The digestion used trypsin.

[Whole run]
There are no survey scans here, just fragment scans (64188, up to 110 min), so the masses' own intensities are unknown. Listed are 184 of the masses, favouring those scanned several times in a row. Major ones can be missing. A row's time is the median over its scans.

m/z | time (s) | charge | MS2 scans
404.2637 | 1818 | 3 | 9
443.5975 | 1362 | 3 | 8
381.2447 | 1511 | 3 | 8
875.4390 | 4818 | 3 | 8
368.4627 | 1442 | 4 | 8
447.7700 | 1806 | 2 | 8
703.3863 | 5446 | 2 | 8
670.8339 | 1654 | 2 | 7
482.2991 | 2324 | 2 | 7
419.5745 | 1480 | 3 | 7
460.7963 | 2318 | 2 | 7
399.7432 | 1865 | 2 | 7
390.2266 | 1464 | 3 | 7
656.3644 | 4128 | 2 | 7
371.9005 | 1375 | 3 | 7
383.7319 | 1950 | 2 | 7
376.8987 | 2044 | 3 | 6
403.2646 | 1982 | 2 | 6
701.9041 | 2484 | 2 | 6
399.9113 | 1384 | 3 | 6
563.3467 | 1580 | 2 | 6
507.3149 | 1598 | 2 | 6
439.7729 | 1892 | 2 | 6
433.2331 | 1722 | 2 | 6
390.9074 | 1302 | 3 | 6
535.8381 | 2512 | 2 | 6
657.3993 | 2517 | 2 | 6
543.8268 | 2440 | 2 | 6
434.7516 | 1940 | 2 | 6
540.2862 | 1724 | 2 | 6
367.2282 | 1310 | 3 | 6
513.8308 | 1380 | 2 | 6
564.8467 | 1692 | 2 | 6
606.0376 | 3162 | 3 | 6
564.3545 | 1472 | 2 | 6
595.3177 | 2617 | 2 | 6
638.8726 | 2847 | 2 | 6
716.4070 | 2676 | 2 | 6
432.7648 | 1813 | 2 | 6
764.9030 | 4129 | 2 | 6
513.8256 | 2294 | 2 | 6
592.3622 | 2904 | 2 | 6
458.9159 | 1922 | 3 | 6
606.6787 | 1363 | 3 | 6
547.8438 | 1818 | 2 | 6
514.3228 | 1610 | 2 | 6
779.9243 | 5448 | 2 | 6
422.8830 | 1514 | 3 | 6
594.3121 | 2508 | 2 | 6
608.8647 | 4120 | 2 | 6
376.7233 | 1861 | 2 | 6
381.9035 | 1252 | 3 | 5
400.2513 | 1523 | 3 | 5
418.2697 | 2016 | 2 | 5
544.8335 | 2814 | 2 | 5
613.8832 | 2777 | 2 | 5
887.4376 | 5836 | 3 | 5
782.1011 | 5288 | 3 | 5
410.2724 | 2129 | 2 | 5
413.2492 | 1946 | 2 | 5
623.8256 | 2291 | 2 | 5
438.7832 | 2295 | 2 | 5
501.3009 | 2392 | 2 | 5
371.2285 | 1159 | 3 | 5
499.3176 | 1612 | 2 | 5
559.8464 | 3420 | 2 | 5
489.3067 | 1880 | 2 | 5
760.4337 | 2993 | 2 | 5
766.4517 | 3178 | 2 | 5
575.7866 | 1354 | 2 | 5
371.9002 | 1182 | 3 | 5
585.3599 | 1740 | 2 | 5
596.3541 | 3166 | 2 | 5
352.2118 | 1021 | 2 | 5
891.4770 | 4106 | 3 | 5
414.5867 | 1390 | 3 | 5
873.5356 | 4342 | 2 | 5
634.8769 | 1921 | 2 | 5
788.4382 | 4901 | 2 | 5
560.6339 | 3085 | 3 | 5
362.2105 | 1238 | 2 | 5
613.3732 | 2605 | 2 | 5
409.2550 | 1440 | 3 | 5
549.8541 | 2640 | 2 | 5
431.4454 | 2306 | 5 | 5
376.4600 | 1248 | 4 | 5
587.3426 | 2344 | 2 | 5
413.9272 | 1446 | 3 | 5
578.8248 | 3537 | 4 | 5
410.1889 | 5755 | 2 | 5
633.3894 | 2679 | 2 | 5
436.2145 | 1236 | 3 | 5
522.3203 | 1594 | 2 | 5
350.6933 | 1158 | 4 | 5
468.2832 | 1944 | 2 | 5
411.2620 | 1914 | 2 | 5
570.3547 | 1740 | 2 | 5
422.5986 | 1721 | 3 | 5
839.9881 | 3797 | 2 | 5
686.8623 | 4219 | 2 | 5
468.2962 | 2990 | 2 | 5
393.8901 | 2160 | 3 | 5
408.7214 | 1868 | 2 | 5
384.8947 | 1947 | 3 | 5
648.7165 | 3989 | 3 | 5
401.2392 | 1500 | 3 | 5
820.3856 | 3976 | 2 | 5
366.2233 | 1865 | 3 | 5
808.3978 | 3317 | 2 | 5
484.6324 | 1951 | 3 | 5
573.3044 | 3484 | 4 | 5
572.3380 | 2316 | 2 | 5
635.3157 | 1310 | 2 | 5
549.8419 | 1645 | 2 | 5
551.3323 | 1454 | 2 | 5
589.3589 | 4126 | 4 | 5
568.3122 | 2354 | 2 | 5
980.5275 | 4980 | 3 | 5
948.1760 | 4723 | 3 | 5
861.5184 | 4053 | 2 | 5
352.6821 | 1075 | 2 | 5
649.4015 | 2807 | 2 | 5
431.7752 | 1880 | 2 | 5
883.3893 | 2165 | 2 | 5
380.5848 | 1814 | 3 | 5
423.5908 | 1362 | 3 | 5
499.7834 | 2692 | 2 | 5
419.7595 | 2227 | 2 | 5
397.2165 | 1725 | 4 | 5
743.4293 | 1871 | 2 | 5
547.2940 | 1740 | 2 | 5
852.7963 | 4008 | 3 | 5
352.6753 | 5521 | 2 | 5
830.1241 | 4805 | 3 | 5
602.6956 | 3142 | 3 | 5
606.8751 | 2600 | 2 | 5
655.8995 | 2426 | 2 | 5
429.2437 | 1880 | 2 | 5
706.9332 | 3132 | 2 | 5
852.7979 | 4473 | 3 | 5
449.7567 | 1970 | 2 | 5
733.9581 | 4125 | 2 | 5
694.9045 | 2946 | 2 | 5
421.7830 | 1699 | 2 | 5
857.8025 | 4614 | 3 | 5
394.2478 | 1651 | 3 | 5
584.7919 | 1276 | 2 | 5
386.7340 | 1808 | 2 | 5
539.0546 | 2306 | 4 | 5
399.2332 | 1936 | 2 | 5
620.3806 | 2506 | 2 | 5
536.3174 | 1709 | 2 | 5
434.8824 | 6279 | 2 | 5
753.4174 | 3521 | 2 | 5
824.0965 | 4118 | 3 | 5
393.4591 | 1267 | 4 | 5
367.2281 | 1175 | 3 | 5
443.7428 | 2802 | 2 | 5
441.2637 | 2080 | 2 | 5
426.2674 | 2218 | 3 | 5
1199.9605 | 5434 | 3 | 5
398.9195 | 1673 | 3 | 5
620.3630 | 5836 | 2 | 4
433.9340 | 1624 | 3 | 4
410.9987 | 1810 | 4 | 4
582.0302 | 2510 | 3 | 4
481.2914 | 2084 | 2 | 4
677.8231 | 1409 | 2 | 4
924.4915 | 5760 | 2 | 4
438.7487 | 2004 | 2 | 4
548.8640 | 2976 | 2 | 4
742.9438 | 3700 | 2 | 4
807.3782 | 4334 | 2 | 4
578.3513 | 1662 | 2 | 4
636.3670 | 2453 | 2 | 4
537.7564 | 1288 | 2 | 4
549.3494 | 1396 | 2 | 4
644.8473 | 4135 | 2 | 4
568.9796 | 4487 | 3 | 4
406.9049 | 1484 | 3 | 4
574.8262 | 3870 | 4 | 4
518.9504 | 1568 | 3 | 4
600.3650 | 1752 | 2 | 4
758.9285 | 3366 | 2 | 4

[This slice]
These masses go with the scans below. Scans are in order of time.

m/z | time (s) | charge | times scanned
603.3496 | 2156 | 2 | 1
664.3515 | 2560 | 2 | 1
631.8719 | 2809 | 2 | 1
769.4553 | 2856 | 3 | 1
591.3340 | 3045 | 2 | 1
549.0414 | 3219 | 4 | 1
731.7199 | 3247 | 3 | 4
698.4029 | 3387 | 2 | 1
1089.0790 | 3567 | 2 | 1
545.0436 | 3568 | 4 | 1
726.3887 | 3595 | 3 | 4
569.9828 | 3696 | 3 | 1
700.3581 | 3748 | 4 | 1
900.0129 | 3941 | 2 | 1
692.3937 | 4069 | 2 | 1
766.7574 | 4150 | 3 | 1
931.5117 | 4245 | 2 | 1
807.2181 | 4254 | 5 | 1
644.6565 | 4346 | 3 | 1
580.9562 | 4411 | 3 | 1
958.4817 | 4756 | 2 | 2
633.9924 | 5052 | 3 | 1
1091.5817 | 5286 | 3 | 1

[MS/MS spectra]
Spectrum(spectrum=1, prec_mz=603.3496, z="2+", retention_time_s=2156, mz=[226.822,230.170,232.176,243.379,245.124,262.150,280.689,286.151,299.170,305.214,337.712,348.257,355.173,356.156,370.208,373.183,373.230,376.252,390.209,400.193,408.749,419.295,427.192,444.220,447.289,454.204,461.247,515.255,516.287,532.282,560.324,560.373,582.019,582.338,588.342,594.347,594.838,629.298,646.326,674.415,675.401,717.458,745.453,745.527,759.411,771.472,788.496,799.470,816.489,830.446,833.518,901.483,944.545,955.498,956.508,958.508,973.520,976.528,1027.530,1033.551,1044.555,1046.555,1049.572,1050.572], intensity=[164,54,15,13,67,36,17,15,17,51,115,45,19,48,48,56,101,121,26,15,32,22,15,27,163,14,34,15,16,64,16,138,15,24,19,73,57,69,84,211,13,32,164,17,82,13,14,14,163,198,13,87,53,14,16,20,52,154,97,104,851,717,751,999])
Matches:
* [+304.2071]-AALNAAQSR [99%]
Fragment matches: y2+ at 262.150; y3+ at 390.209; y4+ at 461.247; y5+ at 532.282; y6+ at 646.326; y7+ at 759.411; y8+ at 830.446; b1+ at 376.252; b2+ at 447.289; b3+ at 560.373; b4+ at 674.415; b5+ at 745.453; b6+ at 816.489; b7+ at 944.545; y2-NH3+ at 245.124; y3-NH3+ at 373.183; y4-NH3+ at 444.220; y5-NH3+ at 515.255; y6-NH3+ at 629.298; b6-NH3+ at 799.470; a1+ at 348.257; a2+ at 419.295; a5+ at 717.458; a6+ at 788.496; precursor-H2O++ at 594.347; precursor-NH3++ at 594.838; int. ALN at 299.170; int. ALNA at 370.208; whole tag at 305.214

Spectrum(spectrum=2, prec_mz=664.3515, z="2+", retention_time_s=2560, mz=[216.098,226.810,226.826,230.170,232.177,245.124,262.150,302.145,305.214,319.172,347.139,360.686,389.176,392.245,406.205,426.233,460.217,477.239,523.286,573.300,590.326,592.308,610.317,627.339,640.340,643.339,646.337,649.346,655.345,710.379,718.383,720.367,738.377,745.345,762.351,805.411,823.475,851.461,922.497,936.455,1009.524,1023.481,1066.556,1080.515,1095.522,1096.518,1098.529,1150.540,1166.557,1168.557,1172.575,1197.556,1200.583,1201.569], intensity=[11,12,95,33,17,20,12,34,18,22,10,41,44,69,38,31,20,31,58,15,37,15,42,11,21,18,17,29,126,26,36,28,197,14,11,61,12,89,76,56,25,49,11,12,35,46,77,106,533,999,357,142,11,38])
Matches:
* [+304.2071]-SMSQLASGSR [99%]
Fragment matches: y2+ at 262.150; y3+ at 319.172; y4+ at 406.205; y5+ at 477.239; y6+ at 590.326; y7+ at 718.383; y8+ at 805.411; y9+ at 936.455; b1+ at 392.245; b2+ at 523.286; b3+ at 610.317; b4+ at 738.377; b5+ at 851.461; b6+ at 922.497; b7+ at 1009.524; b8+ at 1066.556; y2-NH3+ at 245.124; y3-NH3+ at 302.145; y4-NH3+ at 389.176; y5-NH3+ at 460.217; y6-NH3+ at 573.300; b3-H2O+ at 592.308; b4-H2O+ at 720.367; a4+ at 710.379; precursor-H2O++ at 655.345; int. ASG at 216.098; int. MSQ at 347.139; whole tag at 305.214

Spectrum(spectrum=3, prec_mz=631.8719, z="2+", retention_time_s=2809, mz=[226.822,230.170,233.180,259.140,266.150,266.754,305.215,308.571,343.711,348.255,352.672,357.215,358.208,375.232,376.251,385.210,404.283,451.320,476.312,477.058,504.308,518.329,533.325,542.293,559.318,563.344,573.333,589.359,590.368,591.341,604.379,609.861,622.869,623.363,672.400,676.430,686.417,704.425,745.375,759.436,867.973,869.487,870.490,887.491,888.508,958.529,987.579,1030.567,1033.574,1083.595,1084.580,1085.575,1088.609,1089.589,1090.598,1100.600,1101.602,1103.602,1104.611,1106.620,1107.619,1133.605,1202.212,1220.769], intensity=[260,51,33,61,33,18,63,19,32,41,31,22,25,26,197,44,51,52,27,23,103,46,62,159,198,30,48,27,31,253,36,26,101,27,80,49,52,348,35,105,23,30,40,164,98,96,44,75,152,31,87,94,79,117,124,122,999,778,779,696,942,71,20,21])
Matches:
* [+304.2071]-AQSLPSVTR [99%]
Fragment matches: y3+ at 375.232; y5+ at 559.318; y6+ at 672.400; y7+ at 759.436; y8+ at 887.491; b1+ at 376.251; b2+ at 504.308; b3+ at 591.341; b4+ at 704.425; b6+ at 888.508; b7+ at 987.579; y2-NH3+ at 259.140; y3-NH3+ at 358.208; y5-NH3+ at 542.293; y8-H2O+ at 869.487; b3-H2O+ at 573.333; b4-H2O+ at 686.417; b6-H2O+ at 870.490; a1+ at 348.255; a2+ at 476.312; a3+ at 563.344; a4+ at 676.430; precursor-H2O++ at 622.869; precursor-NH3++ at 623.363; int. SLPS at 385.210; whole tag at 305.215

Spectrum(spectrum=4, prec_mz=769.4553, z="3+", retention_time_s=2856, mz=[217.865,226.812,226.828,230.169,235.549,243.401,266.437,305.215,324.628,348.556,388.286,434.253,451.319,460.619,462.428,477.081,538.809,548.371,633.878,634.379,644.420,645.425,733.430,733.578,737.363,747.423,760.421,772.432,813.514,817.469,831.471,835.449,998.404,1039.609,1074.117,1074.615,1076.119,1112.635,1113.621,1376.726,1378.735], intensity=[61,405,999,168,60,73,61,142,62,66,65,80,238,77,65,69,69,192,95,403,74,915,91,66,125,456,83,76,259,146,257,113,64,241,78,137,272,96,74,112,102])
Matches:
* [+304.2071]-ESTVNK[+304.2071]PEPAPPK[+304.2071] [99%]
Fragment matches: y1+ at 451.319; y2+ at 548.371; y3+ at 645.425; y5+ at 813.514; y7+ at 1039.609; b1+ at 434.253; b5+ at 835.449; b6++ at 634.379; b8++ at 747.423; b10++ at 831.471; whole tag at 305.215

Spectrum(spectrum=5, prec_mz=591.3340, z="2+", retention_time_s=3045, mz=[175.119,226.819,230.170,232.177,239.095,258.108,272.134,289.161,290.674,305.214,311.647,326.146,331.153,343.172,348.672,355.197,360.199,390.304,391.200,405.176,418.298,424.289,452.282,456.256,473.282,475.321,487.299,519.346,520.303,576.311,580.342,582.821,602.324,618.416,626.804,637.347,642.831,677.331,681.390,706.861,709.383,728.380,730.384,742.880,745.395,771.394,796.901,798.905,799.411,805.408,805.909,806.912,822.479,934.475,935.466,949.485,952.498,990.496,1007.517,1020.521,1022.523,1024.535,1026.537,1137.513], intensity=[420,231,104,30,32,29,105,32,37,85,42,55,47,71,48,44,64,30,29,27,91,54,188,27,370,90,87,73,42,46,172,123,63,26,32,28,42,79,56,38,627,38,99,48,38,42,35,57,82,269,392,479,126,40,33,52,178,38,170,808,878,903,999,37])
Matches:
* [+304.2071]-FQEIANR [99%]
Fragment matches: y1+ at 175.119; y2+ at 289.161; y3+ at 360.199; y4+ at 473.282; y5+ at 602.324; y6+ at 730.384; b1+ at 452.282; b2+ at 580.342; b3+ at 709.383; y2-NH3+ at 272.134; y3-NH3+ at 343.172; y4-NH3+ at 456.256; a1+ at 424.289; a3+ at 681.390; precursor-NH3++ at 582.821; whole tag at 305.214

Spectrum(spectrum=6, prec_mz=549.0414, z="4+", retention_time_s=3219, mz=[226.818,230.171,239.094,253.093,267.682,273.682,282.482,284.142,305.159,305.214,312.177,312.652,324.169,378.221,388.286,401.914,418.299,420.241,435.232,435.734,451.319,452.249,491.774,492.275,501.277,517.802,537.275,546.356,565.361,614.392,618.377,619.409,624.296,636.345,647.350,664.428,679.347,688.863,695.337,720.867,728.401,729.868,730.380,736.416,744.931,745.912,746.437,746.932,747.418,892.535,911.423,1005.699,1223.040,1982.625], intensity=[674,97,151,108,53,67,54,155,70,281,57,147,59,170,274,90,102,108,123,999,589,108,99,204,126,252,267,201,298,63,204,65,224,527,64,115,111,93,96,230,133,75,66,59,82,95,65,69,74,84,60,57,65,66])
Matches:
* [+304.2071]-M[+15.9949]DGADDK[+304.2071]TVVGASFR [99%]
Fragment matches: y5+ at 537.275; y6+ at 636.345; b1+ at 452.249; b3+ at 624.296; b4+ at 695.337; b7++ at 679.347; b8++ at 729.868; y2-NH3+ at 305.159; b8-H2O++ at 720.867; whole tag at 305.214

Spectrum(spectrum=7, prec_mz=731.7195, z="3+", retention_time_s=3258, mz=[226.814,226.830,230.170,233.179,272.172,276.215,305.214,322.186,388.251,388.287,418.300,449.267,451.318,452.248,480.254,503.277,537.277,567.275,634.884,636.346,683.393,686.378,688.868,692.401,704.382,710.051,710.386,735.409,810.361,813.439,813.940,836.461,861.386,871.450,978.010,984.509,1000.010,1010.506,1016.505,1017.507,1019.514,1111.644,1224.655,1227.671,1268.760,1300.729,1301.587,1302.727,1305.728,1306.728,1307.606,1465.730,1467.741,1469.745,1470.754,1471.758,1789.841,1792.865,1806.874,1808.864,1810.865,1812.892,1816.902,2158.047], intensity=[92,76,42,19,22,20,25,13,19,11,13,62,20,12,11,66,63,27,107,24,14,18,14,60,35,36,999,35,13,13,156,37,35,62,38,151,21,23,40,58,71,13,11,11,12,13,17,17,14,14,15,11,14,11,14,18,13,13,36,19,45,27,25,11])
The same neutral mass as scan 6, in a different charge state. The peaks in common include that scan's b1+, y5+ and y6+.
Matches:
* [+304.2071]-M[+15.9949]DGADDK[+304.2071]TVVGASFR [99%]
Fragment matches: y2+ at 322.186; y4+ at 480.254; y5+ at 537.277; y6+ at 636.346; y7+ at 735.409; y8+ at 836.461; y9+ at 1268.760; y9++ at 634.884; y10++ at 692.401; y13++ at 813.940; y14++ at 871.450; b1+ at 452.248; b2+ at 567.275; b5+ at 810.361; y10-H2O++ at 683.393; b2-CH4SO+ at 503.277; b6-CH4SO+ at 861.386; precursor-CH4SO+++ at 710.386; whole tag at 305.214

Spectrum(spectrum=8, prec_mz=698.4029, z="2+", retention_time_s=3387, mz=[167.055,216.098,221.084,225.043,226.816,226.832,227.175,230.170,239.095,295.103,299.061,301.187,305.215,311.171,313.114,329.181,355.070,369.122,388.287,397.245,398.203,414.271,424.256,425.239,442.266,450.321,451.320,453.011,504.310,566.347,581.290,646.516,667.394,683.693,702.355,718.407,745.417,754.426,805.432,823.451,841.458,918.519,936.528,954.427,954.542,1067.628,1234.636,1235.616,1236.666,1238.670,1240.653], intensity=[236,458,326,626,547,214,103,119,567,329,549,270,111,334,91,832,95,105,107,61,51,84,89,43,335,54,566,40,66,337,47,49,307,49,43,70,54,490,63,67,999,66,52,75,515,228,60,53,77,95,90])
Matches:
* NTLLLSSTDK[+304.2071] [99%]
Fragment matches: y1+ at 451.320; y2+ at 566.347; y3+ at 667.394; y4+ at 754.426; y5+ at 841.458; y6+ at 954.542; y7+ at 1067.628; b2+ at 216.098; b3+ at 329.181; b4+ at 442.266; y5-H2O+ at 823.451; y6-H2O+ at 936.528; b3-H2O+ at 311.171; b4-H2O+ at 424.256; b4-NH3+ at 425.239; a3+ at 301.187; a4+ at 414.271; int. LL at 227.175; whole tag at 305.215

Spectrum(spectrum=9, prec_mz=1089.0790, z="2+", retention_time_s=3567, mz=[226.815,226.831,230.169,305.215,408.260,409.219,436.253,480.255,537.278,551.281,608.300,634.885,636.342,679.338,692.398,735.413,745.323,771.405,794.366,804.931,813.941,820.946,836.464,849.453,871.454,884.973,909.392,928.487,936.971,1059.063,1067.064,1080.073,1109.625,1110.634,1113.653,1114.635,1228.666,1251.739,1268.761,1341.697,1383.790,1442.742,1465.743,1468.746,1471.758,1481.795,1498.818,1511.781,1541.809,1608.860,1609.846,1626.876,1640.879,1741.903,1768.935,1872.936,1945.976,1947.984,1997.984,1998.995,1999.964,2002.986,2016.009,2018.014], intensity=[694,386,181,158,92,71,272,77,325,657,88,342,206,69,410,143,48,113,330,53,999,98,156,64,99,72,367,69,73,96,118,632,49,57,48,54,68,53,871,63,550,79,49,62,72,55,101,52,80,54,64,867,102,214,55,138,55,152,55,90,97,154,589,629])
Against scan 6, the neutral mass is about 15.99 Da lighter. The peaks in common include that scan's y5+ and y6+. Shifted by that mass: scan 6's b1+ to 436.253, b3+ to 608.300, b4+ to 679.338.
Matches:
* [+304.2071]-MDGADDK[+304.2071]TVVGASFR [99%]
Fragment matches: y3+ at 409.219; y4+ at 480.255; y5+ at 537.278; y6+ at 636.342; y7+ at 735.413; y8+ at 836.464; y9+ at 1268.761; y9++ at 634.885; y10+ at 1383.790; y10++ at 692.398; y11+ at 1498.818; y13+ at 1626.876; y13++ at 813.941; y14+ at 1741.903; y14++ at 871.454; b1+ at 436.253; b2+ at 551.281; b3+ at 608.300; b4+ at 679.338; b5+ at 794.366; b6+ at 909.392; b7+ at 1341.697; b8+ at 1442.742; b9+ at 1541.809; b9++ at 771.405; b10+ at 1640.879; b10++ at 820.946; b11++ at 849.453; b12+ at 1768.935; b12++ at 884.973; b13++ at 928.487; y9-NH3+ at 1251.739; y11-NH3+ at 1481.795; y13-H2O+ at 1608.860; y13-NH3+ at 1609.846; y13-H2O++ at 804.931; a1+ at 408.260; precursor-H2O++ at 1080.073; whole tag at 305.215

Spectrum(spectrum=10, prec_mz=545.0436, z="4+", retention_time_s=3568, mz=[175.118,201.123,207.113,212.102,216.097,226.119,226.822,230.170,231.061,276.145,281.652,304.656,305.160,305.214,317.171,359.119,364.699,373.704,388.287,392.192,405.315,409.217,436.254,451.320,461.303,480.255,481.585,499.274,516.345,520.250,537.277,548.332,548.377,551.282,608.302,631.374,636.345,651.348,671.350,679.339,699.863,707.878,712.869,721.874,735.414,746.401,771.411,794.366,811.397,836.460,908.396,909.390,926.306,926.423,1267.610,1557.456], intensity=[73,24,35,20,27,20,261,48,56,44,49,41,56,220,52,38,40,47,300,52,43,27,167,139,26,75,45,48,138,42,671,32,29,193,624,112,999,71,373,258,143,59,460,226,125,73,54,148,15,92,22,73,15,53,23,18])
Same neutral mass as scan 9, in a different charge state and at about the same time. Shared peaks include scan 9's b6+, b9++, y3+, y4+, y5+, y6+, y7+ and y8+.
Matches:
* [+304.2071]-MDGADDK[+304.2071]TVVGASFR [99%]
Fragment matches: y1+ at 175.118; y3+ at 409.217; y4+ at 480.255; y5+ at 537.277; y6+ at 636.345; y7+ at 735.414; y8+ at 836.460; b1+ at 436.254; b2+ at 551.282; b3+ at 608.302; b4+ at 679.339; b5+ at 794.366; b6+ at 909.390; b7++ at 671.350; b8++ at 721.874; b9++ at 771.411; y2-NH3+ at 305.160; y3-NH3+ at 392.192; y5-NH3+ at 520.250; b8-H2O++ at 712.869; a4+ at 651.348; int. TV at 201.123; int. GAS at 216.097; int. DD at 231.061; int. DGAD at 359.119; int. DK[+304.2071] at 548.332; whole tag at 305.214

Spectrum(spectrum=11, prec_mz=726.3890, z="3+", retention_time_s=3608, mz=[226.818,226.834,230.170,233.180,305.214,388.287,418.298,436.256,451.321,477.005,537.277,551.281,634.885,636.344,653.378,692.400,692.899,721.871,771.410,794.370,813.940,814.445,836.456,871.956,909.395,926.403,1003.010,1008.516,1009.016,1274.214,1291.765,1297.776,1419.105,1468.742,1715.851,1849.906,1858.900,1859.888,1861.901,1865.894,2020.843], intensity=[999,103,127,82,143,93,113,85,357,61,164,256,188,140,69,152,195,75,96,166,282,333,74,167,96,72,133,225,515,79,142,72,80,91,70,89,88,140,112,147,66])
The same neutral mass as scan 10, in a different charge state. Recurring here: that scan's b2+, b5+, b6+, b8++, b9++, y5+, y6+ and y8+.
Matches:
* [+304.2071]-MDGADDK[+304.2071]TVVGASFR [99%]
Fragment matches: y5+ at 537.277; y6+ at 636.344; y8+ at 836.456; y9++ at 634.885; y10++ at 692.400; y13++ at 813.940; b1+ at 436.256; b2+ at 551.281; b5+ at 794.370; b6+ at 909.395; b8++ at 721.871; b9++ at 771.410; whole tag at 305.214; y10++ isotope at 692.899; y13++ isotope at 814.445

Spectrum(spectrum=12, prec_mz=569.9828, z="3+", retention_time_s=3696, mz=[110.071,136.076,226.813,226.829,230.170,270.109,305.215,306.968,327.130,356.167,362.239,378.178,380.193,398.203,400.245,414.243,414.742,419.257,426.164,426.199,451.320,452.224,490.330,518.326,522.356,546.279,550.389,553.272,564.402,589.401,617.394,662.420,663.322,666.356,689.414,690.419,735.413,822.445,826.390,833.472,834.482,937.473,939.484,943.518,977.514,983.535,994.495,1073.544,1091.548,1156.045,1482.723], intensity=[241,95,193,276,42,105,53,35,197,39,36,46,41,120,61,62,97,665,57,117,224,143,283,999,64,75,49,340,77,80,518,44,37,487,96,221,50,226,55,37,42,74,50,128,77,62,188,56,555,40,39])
Matches:
* [+304.2071]-NVVPGDGVITGYGR [99%]
Fragment matches: y4+ at 452.224; y5+ at 553.272; y6+ at 666.356; y8+ at 822.445; y9+ at 937.473; y10+ at 994.495; y11+ at 1091.548; y11++ at 546.279; b1+ at 419.257; b2+ at 518.326; b3+ at 617.394; b7+ at 943.518; y3-NH3+ at 378.178; y11-H2O+ at 1073.544; a2+ at 490.330; a3+ at 589.401; int. PGD at 270.109; int. PGDG at 327.130; int. PGDGV at 426.199; Y immonium at 136.076; whole tag at 305.215

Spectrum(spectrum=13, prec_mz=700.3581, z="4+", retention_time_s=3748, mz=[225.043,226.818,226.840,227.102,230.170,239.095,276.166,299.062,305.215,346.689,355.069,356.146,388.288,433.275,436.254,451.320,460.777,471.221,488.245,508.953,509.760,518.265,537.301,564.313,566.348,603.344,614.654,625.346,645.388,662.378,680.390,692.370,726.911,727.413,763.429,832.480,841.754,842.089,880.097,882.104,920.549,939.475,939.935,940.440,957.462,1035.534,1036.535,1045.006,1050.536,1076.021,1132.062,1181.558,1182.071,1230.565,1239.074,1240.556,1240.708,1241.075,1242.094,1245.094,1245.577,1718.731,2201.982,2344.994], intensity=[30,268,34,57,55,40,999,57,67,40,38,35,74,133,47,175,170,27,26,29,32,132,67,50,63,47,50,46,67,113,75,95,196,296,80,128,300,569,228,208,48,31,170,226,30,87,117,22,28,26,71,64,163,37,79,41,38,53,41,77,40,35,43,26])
Matches:
* [+304.2071]-MTYQEAMDRYGIDK[+304.2071]PDTR [90%]
Fragment matches: y2+ at 276.166; y4+ at 488.245; y5+ at 920.549; y5++ at 460.777; y8++ at 603.344; y10+++ at 508.953; y13+++ at 614.654; b1+ at 436.254; b2+ at 537.301; b5+ at 957.462; b13++ at 939.935; b16+++ at 841.754; y4-NH3+ at 471.221; b5-NH3+ at 940.440; int. DK[+304.2071]P at 645.388; whole tag at 305.215; b16+++ isotope at 842.089

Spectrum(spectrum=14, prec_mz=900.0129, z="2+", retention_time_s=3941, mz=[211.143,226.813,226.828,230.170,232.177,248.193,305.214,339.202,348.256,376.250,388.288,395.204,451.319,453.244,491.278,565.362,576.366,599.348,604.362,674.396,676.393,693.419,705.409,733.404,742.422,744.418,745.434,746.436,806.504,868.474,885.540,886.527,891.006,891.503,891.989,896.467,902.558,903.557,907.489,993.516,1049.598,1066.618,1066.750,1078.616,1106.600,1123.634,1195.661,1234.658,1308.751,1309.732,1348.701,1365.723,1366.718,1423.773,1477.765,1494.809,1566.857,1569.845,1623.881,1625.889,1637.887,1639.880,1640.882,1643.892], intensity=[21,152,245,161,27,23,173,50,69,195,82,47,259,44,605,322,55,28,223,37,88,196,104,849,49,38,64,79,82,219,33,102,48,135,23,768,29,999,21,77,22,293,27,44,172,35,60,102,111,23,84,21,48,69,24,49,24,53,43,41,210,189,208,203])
Matches:
* [+304.2071]-ADLEYPLQNK[+304.2071] [99%]
Fragment matches: y1+ at 451.319; y2+ at 565.362; y3+ at 693.419; y4+ at 806.504; y5+ at 903.557; y6+ at 1066.618; y7+ at 1195.661; y8+ at 1308.751; y9+ at 1423.773; b1+ at 376.250; b2+ at 491.278; b3+ at 604.362; b4+ at 733.404; b5+ at 896.467; b6+ at 993.516; b7+ at 1106.600; b8+ at 1234.658; b9+ at 1348.701; y3-NH3+ at 676.393; y5-NH3+ at 886.527; y6-NH3+ at 1049.598; a1+ at 348.256; a3+ at 576.366; a4+ at 705.409; a5+ at 868.474; precursor-H2O++ at 891.006; precursor-NH3++ at 891.503; int. PL at 211.143; int. PLQ at 339.202; int. PLQN at 453.244; whole tag at 305.214

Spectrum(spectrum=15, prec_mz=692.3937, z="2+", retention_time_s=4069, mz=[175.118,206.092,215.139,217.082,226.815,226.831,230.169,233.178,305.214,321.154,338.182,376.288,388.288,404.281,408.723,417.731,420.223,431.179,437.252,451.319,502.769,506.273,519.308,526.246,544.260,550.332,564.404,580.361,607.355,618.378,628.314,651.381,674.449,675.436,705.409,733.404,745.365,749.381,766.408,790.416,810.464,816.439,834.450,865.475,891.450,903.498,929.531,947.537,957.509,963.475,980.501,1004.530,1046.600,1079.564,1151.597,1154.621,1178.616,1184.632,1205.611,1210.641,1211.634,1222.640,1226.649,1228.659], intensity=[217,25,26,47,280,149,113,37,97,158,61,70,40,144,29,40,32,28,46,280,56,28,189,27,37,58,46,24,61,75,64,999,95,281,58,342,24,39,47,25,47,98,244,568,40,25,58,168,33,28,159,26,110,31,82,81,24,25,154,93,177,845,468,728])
Matches:
* [+304.2071]-VDVDTLVYR [99%]
Fragment matches: y1+ at 175.118; y2+ at 338.182; y3+ at 437.252; y4+ at 550.332; y5+ at 651.381; y6+ at 766.408; y7+ at 865.475; y8+ at 980.501; b1+ at 404.281; b2+ at 519.308; b3+ at 618.378; b4+ at 733.404; b5+ at 834.450; b6+ at 947.537; b7+ at 1046.600; y2-NH3+ at 321.154; y3-NH3+ at 420.223; y6-NH3+ at 749.381; y8-NH3+ at 963.475; b5-H2O+ at 816.439; b6-H2O+ at 929.531; a1+ at 376.288; a4+ at 705.409; int. TL at 215.139; int. DT at 217.082; int. DVDT at 431.179; whole tag at 305.214

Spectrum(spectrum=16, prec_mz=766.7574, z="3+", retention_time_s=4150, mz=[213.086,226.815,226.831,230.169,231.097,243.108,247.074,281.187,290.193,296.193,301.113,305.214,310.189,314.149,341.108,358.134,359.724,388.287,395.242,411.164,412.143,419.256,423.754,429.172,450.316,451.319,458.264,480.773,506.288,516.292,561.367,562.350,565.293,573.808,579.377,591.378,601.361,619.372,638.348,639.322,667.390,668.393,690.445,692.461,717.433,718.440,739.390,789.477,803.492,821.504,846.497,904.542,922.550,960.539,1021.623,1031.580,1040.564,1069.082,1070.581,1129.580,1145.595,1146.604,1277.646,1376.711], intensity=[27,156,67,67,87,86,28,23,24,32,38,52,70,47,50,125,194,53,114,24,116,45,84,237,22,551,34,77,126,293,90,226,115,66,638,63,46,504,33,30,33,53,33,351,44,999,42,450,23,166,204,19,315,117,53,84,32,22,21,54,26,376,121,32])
Matches:
* [+304.2071]-NSIVAGNADMVTEIQK[+304.2071] [99%]
Fragment matches: y1+ at 451.319; y2+ at 579.377; y2++ at 290.193; y3+ at 692.461; y4+ at 821.504; y5+ at 922.550; y6+ at 1021.623; b1+ at 419.256; b2+ at 506.288; b3+ at 619.372; b4+ at 718.440; b5+ at 789.477; b6+ at 846.497; b7+ at 960.539; b8+ at 1031.580; b9+ at 1146.604; b10+ at 1277.646; b11+ at 1376.711; y2-H2O+ at 561.367; y2-NH3+ at 562.350; y4-H2O+ at 803.492; y5-H2O+ at 904.542; b3-H2O+ at 601.361; b9-NH3+ at 1129.580; a3+ at 591.378; a4+ at 690.445; int. TE-H2O at 213.086; int. TE at 231.097; int. AGN at 243.108; int. DM at 247.074; int. NAD at 301.113; int. GNAD at 358.134; whole tag at 305.214

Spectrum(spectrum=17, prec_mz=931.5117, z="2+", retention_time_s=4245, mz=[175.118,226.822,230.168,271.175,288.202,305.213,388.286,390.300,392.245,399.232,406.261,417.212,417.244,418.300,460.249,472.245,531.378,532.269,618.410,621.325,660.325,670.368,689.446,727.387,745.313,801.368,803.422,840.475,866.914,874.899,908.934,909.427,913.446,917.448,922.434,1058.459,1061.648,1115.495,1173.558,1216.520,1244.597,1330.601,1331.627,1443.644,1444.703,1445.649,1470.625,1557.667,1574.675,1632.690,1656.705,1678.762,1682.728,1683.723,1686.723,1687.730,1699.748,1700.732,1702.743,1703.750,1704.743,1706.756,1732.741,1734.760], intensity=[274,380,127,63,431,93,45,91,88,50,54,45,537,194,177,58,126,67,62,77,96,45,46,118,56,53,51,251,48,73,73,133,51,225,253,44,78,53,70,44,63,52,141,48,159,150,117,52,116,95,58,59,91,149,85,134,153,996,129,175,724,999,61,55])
Matches:
* [+304.2071]-LISAGTTLPEDVADR [99%]
Fragment matches: y1+ at 175.118; y4+ at 460.249; y7+ at 801.368; y11+ at 1173.558; y12+ at 1244.597; y13+ at 1331.627; y14+ at 1444.703; b1+ at 418.300; b2+ at 531.378; b3+ at 618.410; b4+ at 689.446; b8+ at 1061.648; a1+ at 390.300; whole tag at 305.213

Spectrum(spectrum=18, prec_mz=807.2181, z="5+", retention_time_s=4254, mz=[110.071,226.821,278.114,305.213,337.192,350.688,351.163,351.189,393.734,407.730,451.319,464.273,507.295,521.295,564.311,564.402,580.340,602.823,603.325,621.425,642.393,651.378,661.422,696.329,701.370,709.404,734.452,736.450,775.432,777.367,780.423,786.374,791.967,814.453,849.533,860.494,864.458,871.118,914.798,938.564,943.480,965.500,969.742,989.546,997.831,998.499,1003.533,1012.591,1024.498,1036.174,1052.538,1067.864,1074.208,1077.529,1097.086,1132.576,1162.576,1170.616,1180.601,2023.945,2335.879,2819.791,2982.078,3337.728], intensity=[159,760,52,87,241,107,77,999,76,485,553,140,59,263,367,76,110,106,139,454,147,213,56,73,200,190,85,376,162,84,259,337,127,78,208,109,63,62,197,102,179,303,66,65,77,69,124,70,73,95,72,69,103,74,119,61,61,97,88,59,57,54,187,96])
Matches:
* [+304.2071]-MGAHIINYSGGGTEFSQEEHDAIAEAEK[+304.2071]K[+304.2071] [99%]
Fragment matches: y1+ at 451.319; y6++ at 642.393; y8++ at 734.452; y9++ at 791.967; y10++ at 860.494; y12++ at 989.546; y14++ at 1097.086; y15++ at 1170.616; y21+++ at 943.480; y22+++ at 997.831; y27+++ at 1180.601; b3+ at 564.311; b4+ at 701.370; b4++ at 351.189; b5+ at 814.453; b5++ at 407.730; b6++ at 464.273; b7++ at 521.295; b8++ at 602.823; int. NY at 278.114; H immonium at 110.071; whole tag at 305.213; b8++ isotope at 603.325

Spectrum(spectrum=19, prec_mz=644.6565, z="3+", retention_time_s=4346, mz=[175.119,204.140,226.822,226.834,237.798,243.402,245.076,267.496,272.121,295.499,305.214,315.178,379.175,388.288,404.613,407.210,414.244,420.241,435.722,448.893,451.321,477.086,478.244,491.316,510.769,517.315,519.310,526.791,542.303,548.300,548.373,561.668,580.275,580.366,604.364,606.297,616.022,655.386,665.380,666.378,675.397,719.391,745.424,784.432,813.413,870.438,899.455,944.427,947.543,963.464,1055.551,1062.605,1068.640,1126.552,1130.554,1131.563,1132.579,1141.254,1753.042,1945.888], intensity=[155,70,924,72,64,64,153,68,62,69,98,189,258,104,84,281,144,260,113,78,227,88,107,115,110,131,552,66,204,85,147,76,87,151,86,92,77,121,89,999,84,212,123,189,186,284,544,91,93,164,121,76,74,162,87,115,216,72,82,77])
Matches:
* [+304.2071]-DVFM[+15.9949]GVDELQVGM[+15.9949]R [99%]
Fragment matches: y1+ at 175.119; y3+ at 379.175; y4+ at 478.244; y5+ at 606.297; y6+ at 719.391; y8+ at 963.464; b1+ at 420.241; b2+ at 519.310; b3+ at 666.378; b4+ at 813.413; b5+ at 870.438; y3-CH4SO+ at 315.178; y4-CH4SO+ at 414.244; y5-CH4SO+ at 542.303; y6-CH4SO+ at 655.386; y7-CH4SO+ at 784.432; y8-CH4SO+ at 899.455; y10-CH4SO+ at 1055.551; a2+ at 491.316; whole tag at 305.214

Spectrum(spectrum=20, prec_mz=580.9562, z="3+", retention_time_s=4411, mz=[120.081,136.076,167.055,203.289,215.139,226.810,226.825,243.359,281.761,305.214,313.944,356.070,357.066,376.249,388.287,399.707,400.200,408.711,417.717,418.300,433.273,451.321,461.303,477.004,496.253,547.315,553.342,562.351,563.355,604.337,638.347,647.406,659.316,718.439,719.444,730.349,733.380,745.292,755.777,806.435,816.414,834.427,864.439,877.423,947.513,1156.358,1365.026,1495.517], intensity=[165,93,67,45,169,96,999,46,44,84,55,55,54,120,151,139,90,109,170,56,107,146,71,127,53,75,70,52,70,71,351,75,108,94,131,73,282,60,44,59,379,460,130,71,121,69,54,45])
Matches:
* [+304.2071]-AFDPEFAYTYGR [99%]
Fragment matches: y4+ at 496.253; y5+ at 659.316; y6+ at 730.349; y7+ at 877.423; b1+ at 376.249; b3+ at 638.347; b5+ at 864.439; F immonium at 120.081; Y immonium at 136.076; whole tag at 305.214

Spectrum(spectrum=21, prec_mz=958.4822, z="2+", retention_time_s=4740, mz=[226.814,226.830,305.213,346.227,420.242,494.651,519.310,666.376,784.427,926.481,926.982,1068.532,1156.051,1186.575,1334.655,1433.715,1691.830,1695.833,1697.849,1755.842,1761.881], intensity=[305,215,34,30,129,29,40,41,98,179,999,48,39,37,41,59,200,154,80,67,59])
Compared with scan 19, this peptide measures about 16.00 Da lighter. Shared peaks include scan 19's b1+, b2+ and b3+.
Matches:
* [+304.2071]-DVFMGVDELQVGM[+15.9949]R [85%]
Fragment matches: b1+ at 420.242; b2+ at 519.310; b3+ at 666.376; b7+ at 1068.532; y7-CH4SO+ at 784.427; precursor-CH4SO++ at 926.481; whole tag at 305.213

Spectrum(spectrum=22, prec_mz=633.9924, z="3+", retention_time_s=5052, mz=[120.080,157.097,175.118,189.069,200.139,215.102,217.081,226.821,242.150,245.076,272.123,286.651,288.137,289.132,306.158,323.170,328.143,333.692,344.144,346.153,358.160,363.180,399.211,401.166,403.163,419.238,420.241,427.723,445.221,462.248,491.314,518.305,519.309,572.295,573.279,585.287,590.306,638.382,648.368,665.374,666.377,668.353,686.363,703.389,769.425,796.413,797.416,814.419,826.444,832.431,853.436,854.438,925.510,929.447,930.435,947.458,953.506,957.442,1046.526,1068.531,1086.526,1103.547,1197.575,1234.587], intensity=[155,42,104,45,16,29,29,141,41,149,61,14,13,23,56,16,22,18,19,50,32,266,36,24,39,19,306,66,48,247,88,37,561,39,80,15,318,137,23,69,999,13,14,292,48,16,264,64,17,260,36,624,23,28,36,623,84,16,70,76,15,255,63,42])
Relative to scan 21, the neutral mass is about 15.99 Da lighter. Shared peaks include scan 21's b1+, b2+, b3+ and b7+.
Matches:
* [+304.2071]-DVFMGVDELQVGMR [99%]
Fragment matches: y1+ at 175.118; y2+ at 306.158; y3+ at 363.180; y4+ at 462.248; y5+ at 590.306; y6+ at 703.389; y7+ at 832.431; y8+ at 947.458; y9+ at 1046.526; y10+ at 1103.547; y11+ at 1234.587; b1+ at 420.241; b2+ at 519.309; b3+ at 666.377; b4+ at 797.416; b5+ at 854.438; b6+ at 953.506; b7+ at 1068.531; b8+ at 1197.575; y2-NH3+ at 289.132; y3-NH3+ at 346.153; y4-NH3+ at 445.221; y5-NH3+ at 573.279; y6-NH3+ at 686.363; y7-H2O+ at 814.419; y8-H2O+ at 929.447; y8-NH3+ at 930.435; y10-NH3+ at 1086.526; b3-H2O+ at 648.368; a2+ at 491.314; a3+ at 638.382; a4+ at 769.425; a5+ at 826.444; a6+ at 925.510; int. GV at 157.097; int. MG at 189.069; int. VD at 215.102; int. DE-CO at 217.081; int. LQ at 242.150; int. DE at 245.076; int. GVD at 272.123; int. MGV at 288.137; int. VDE at 344.144; int. DEL at 358.160; int. GVDE at 401.166; int. MGVD at 403.163; F immonium at 120.080

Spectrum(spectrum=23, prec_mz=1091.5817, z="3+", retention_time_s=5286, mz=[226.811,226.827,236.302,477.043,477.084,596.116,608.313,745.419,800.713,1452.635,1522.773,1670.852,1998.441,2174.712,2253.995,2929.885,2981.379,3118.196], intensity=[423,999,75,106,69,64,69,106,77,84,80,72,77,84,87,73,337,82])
Matches: no confident match

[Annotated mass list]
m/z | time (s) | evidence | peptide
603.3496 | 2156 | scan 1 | [+304.2071]-AALNAAQSR
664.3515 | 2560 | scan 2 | [+304.2071]-SMSQLASGSR
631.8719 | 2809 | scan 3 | [+304.2071]-AQSLPSVTR
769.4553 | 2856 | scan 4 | [+304.2071]-ESTVNK[+304.2071]PEPAPPK[+304.2071]
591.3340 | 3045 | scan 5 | [+304.2071]-FQEIANR
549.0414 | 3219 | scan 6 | [+304.2071]-M[+15.9949]DGADDK[+304.2071]TVVGASFR
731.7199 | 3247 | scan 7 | [+304.2071]-M[+15.9949]DGADDK[+304.2071]TVVGASFR
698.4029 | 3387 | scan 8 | NTLLLSSTDK[+304.2071]
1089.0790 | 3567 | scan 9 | [+304.2071]-MDGADDK[+304.2071]TVVGASFR
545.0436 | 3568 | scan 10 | [+304.2071]-MDGADDK[+304.2071]TVVGASFR
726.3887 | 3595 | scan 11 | [+304.2071]-MDGADDK[+304.2071]TVVGASFR
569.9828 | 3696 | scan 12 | [+304.2071]-NVVPGDGVITGYGR
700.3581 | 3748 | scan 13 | [+304.2071]-MTYQEAMDRYGIDK[+304.2071]PDTR
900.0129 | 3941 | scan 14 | [+304.2071]-ADLEYPLQNK[+304.2071]
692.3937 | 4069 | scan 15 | [+304.2071]-VDVDTLVYR
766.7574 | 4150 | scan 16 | [+304.2071]-NSIVAGNADMVTEIQK[+304.2071]
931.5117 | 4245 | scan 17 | [+304.2071]-LISAGTTLPEDVADR
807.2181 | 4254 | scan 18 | [+304.2071]-MGAHIINYSGGGTEFSQEEHDAIAEAEK[+304.2071]K[+304.2071]
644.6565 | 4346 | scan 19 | [+304.2071]-DVFM[+15.9949]GVDELQVGM[+15.9949]R
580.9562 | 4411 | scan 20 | [+304.2071]-AFDPEFAYTYGR
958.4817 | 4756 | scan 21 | [+304.2071]-DVFMGVDELQVGM[+15.9949]R
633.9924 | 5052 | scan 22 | [+304.2071]-DVFMGVDELQVGMR
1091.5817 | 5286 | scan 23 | unknown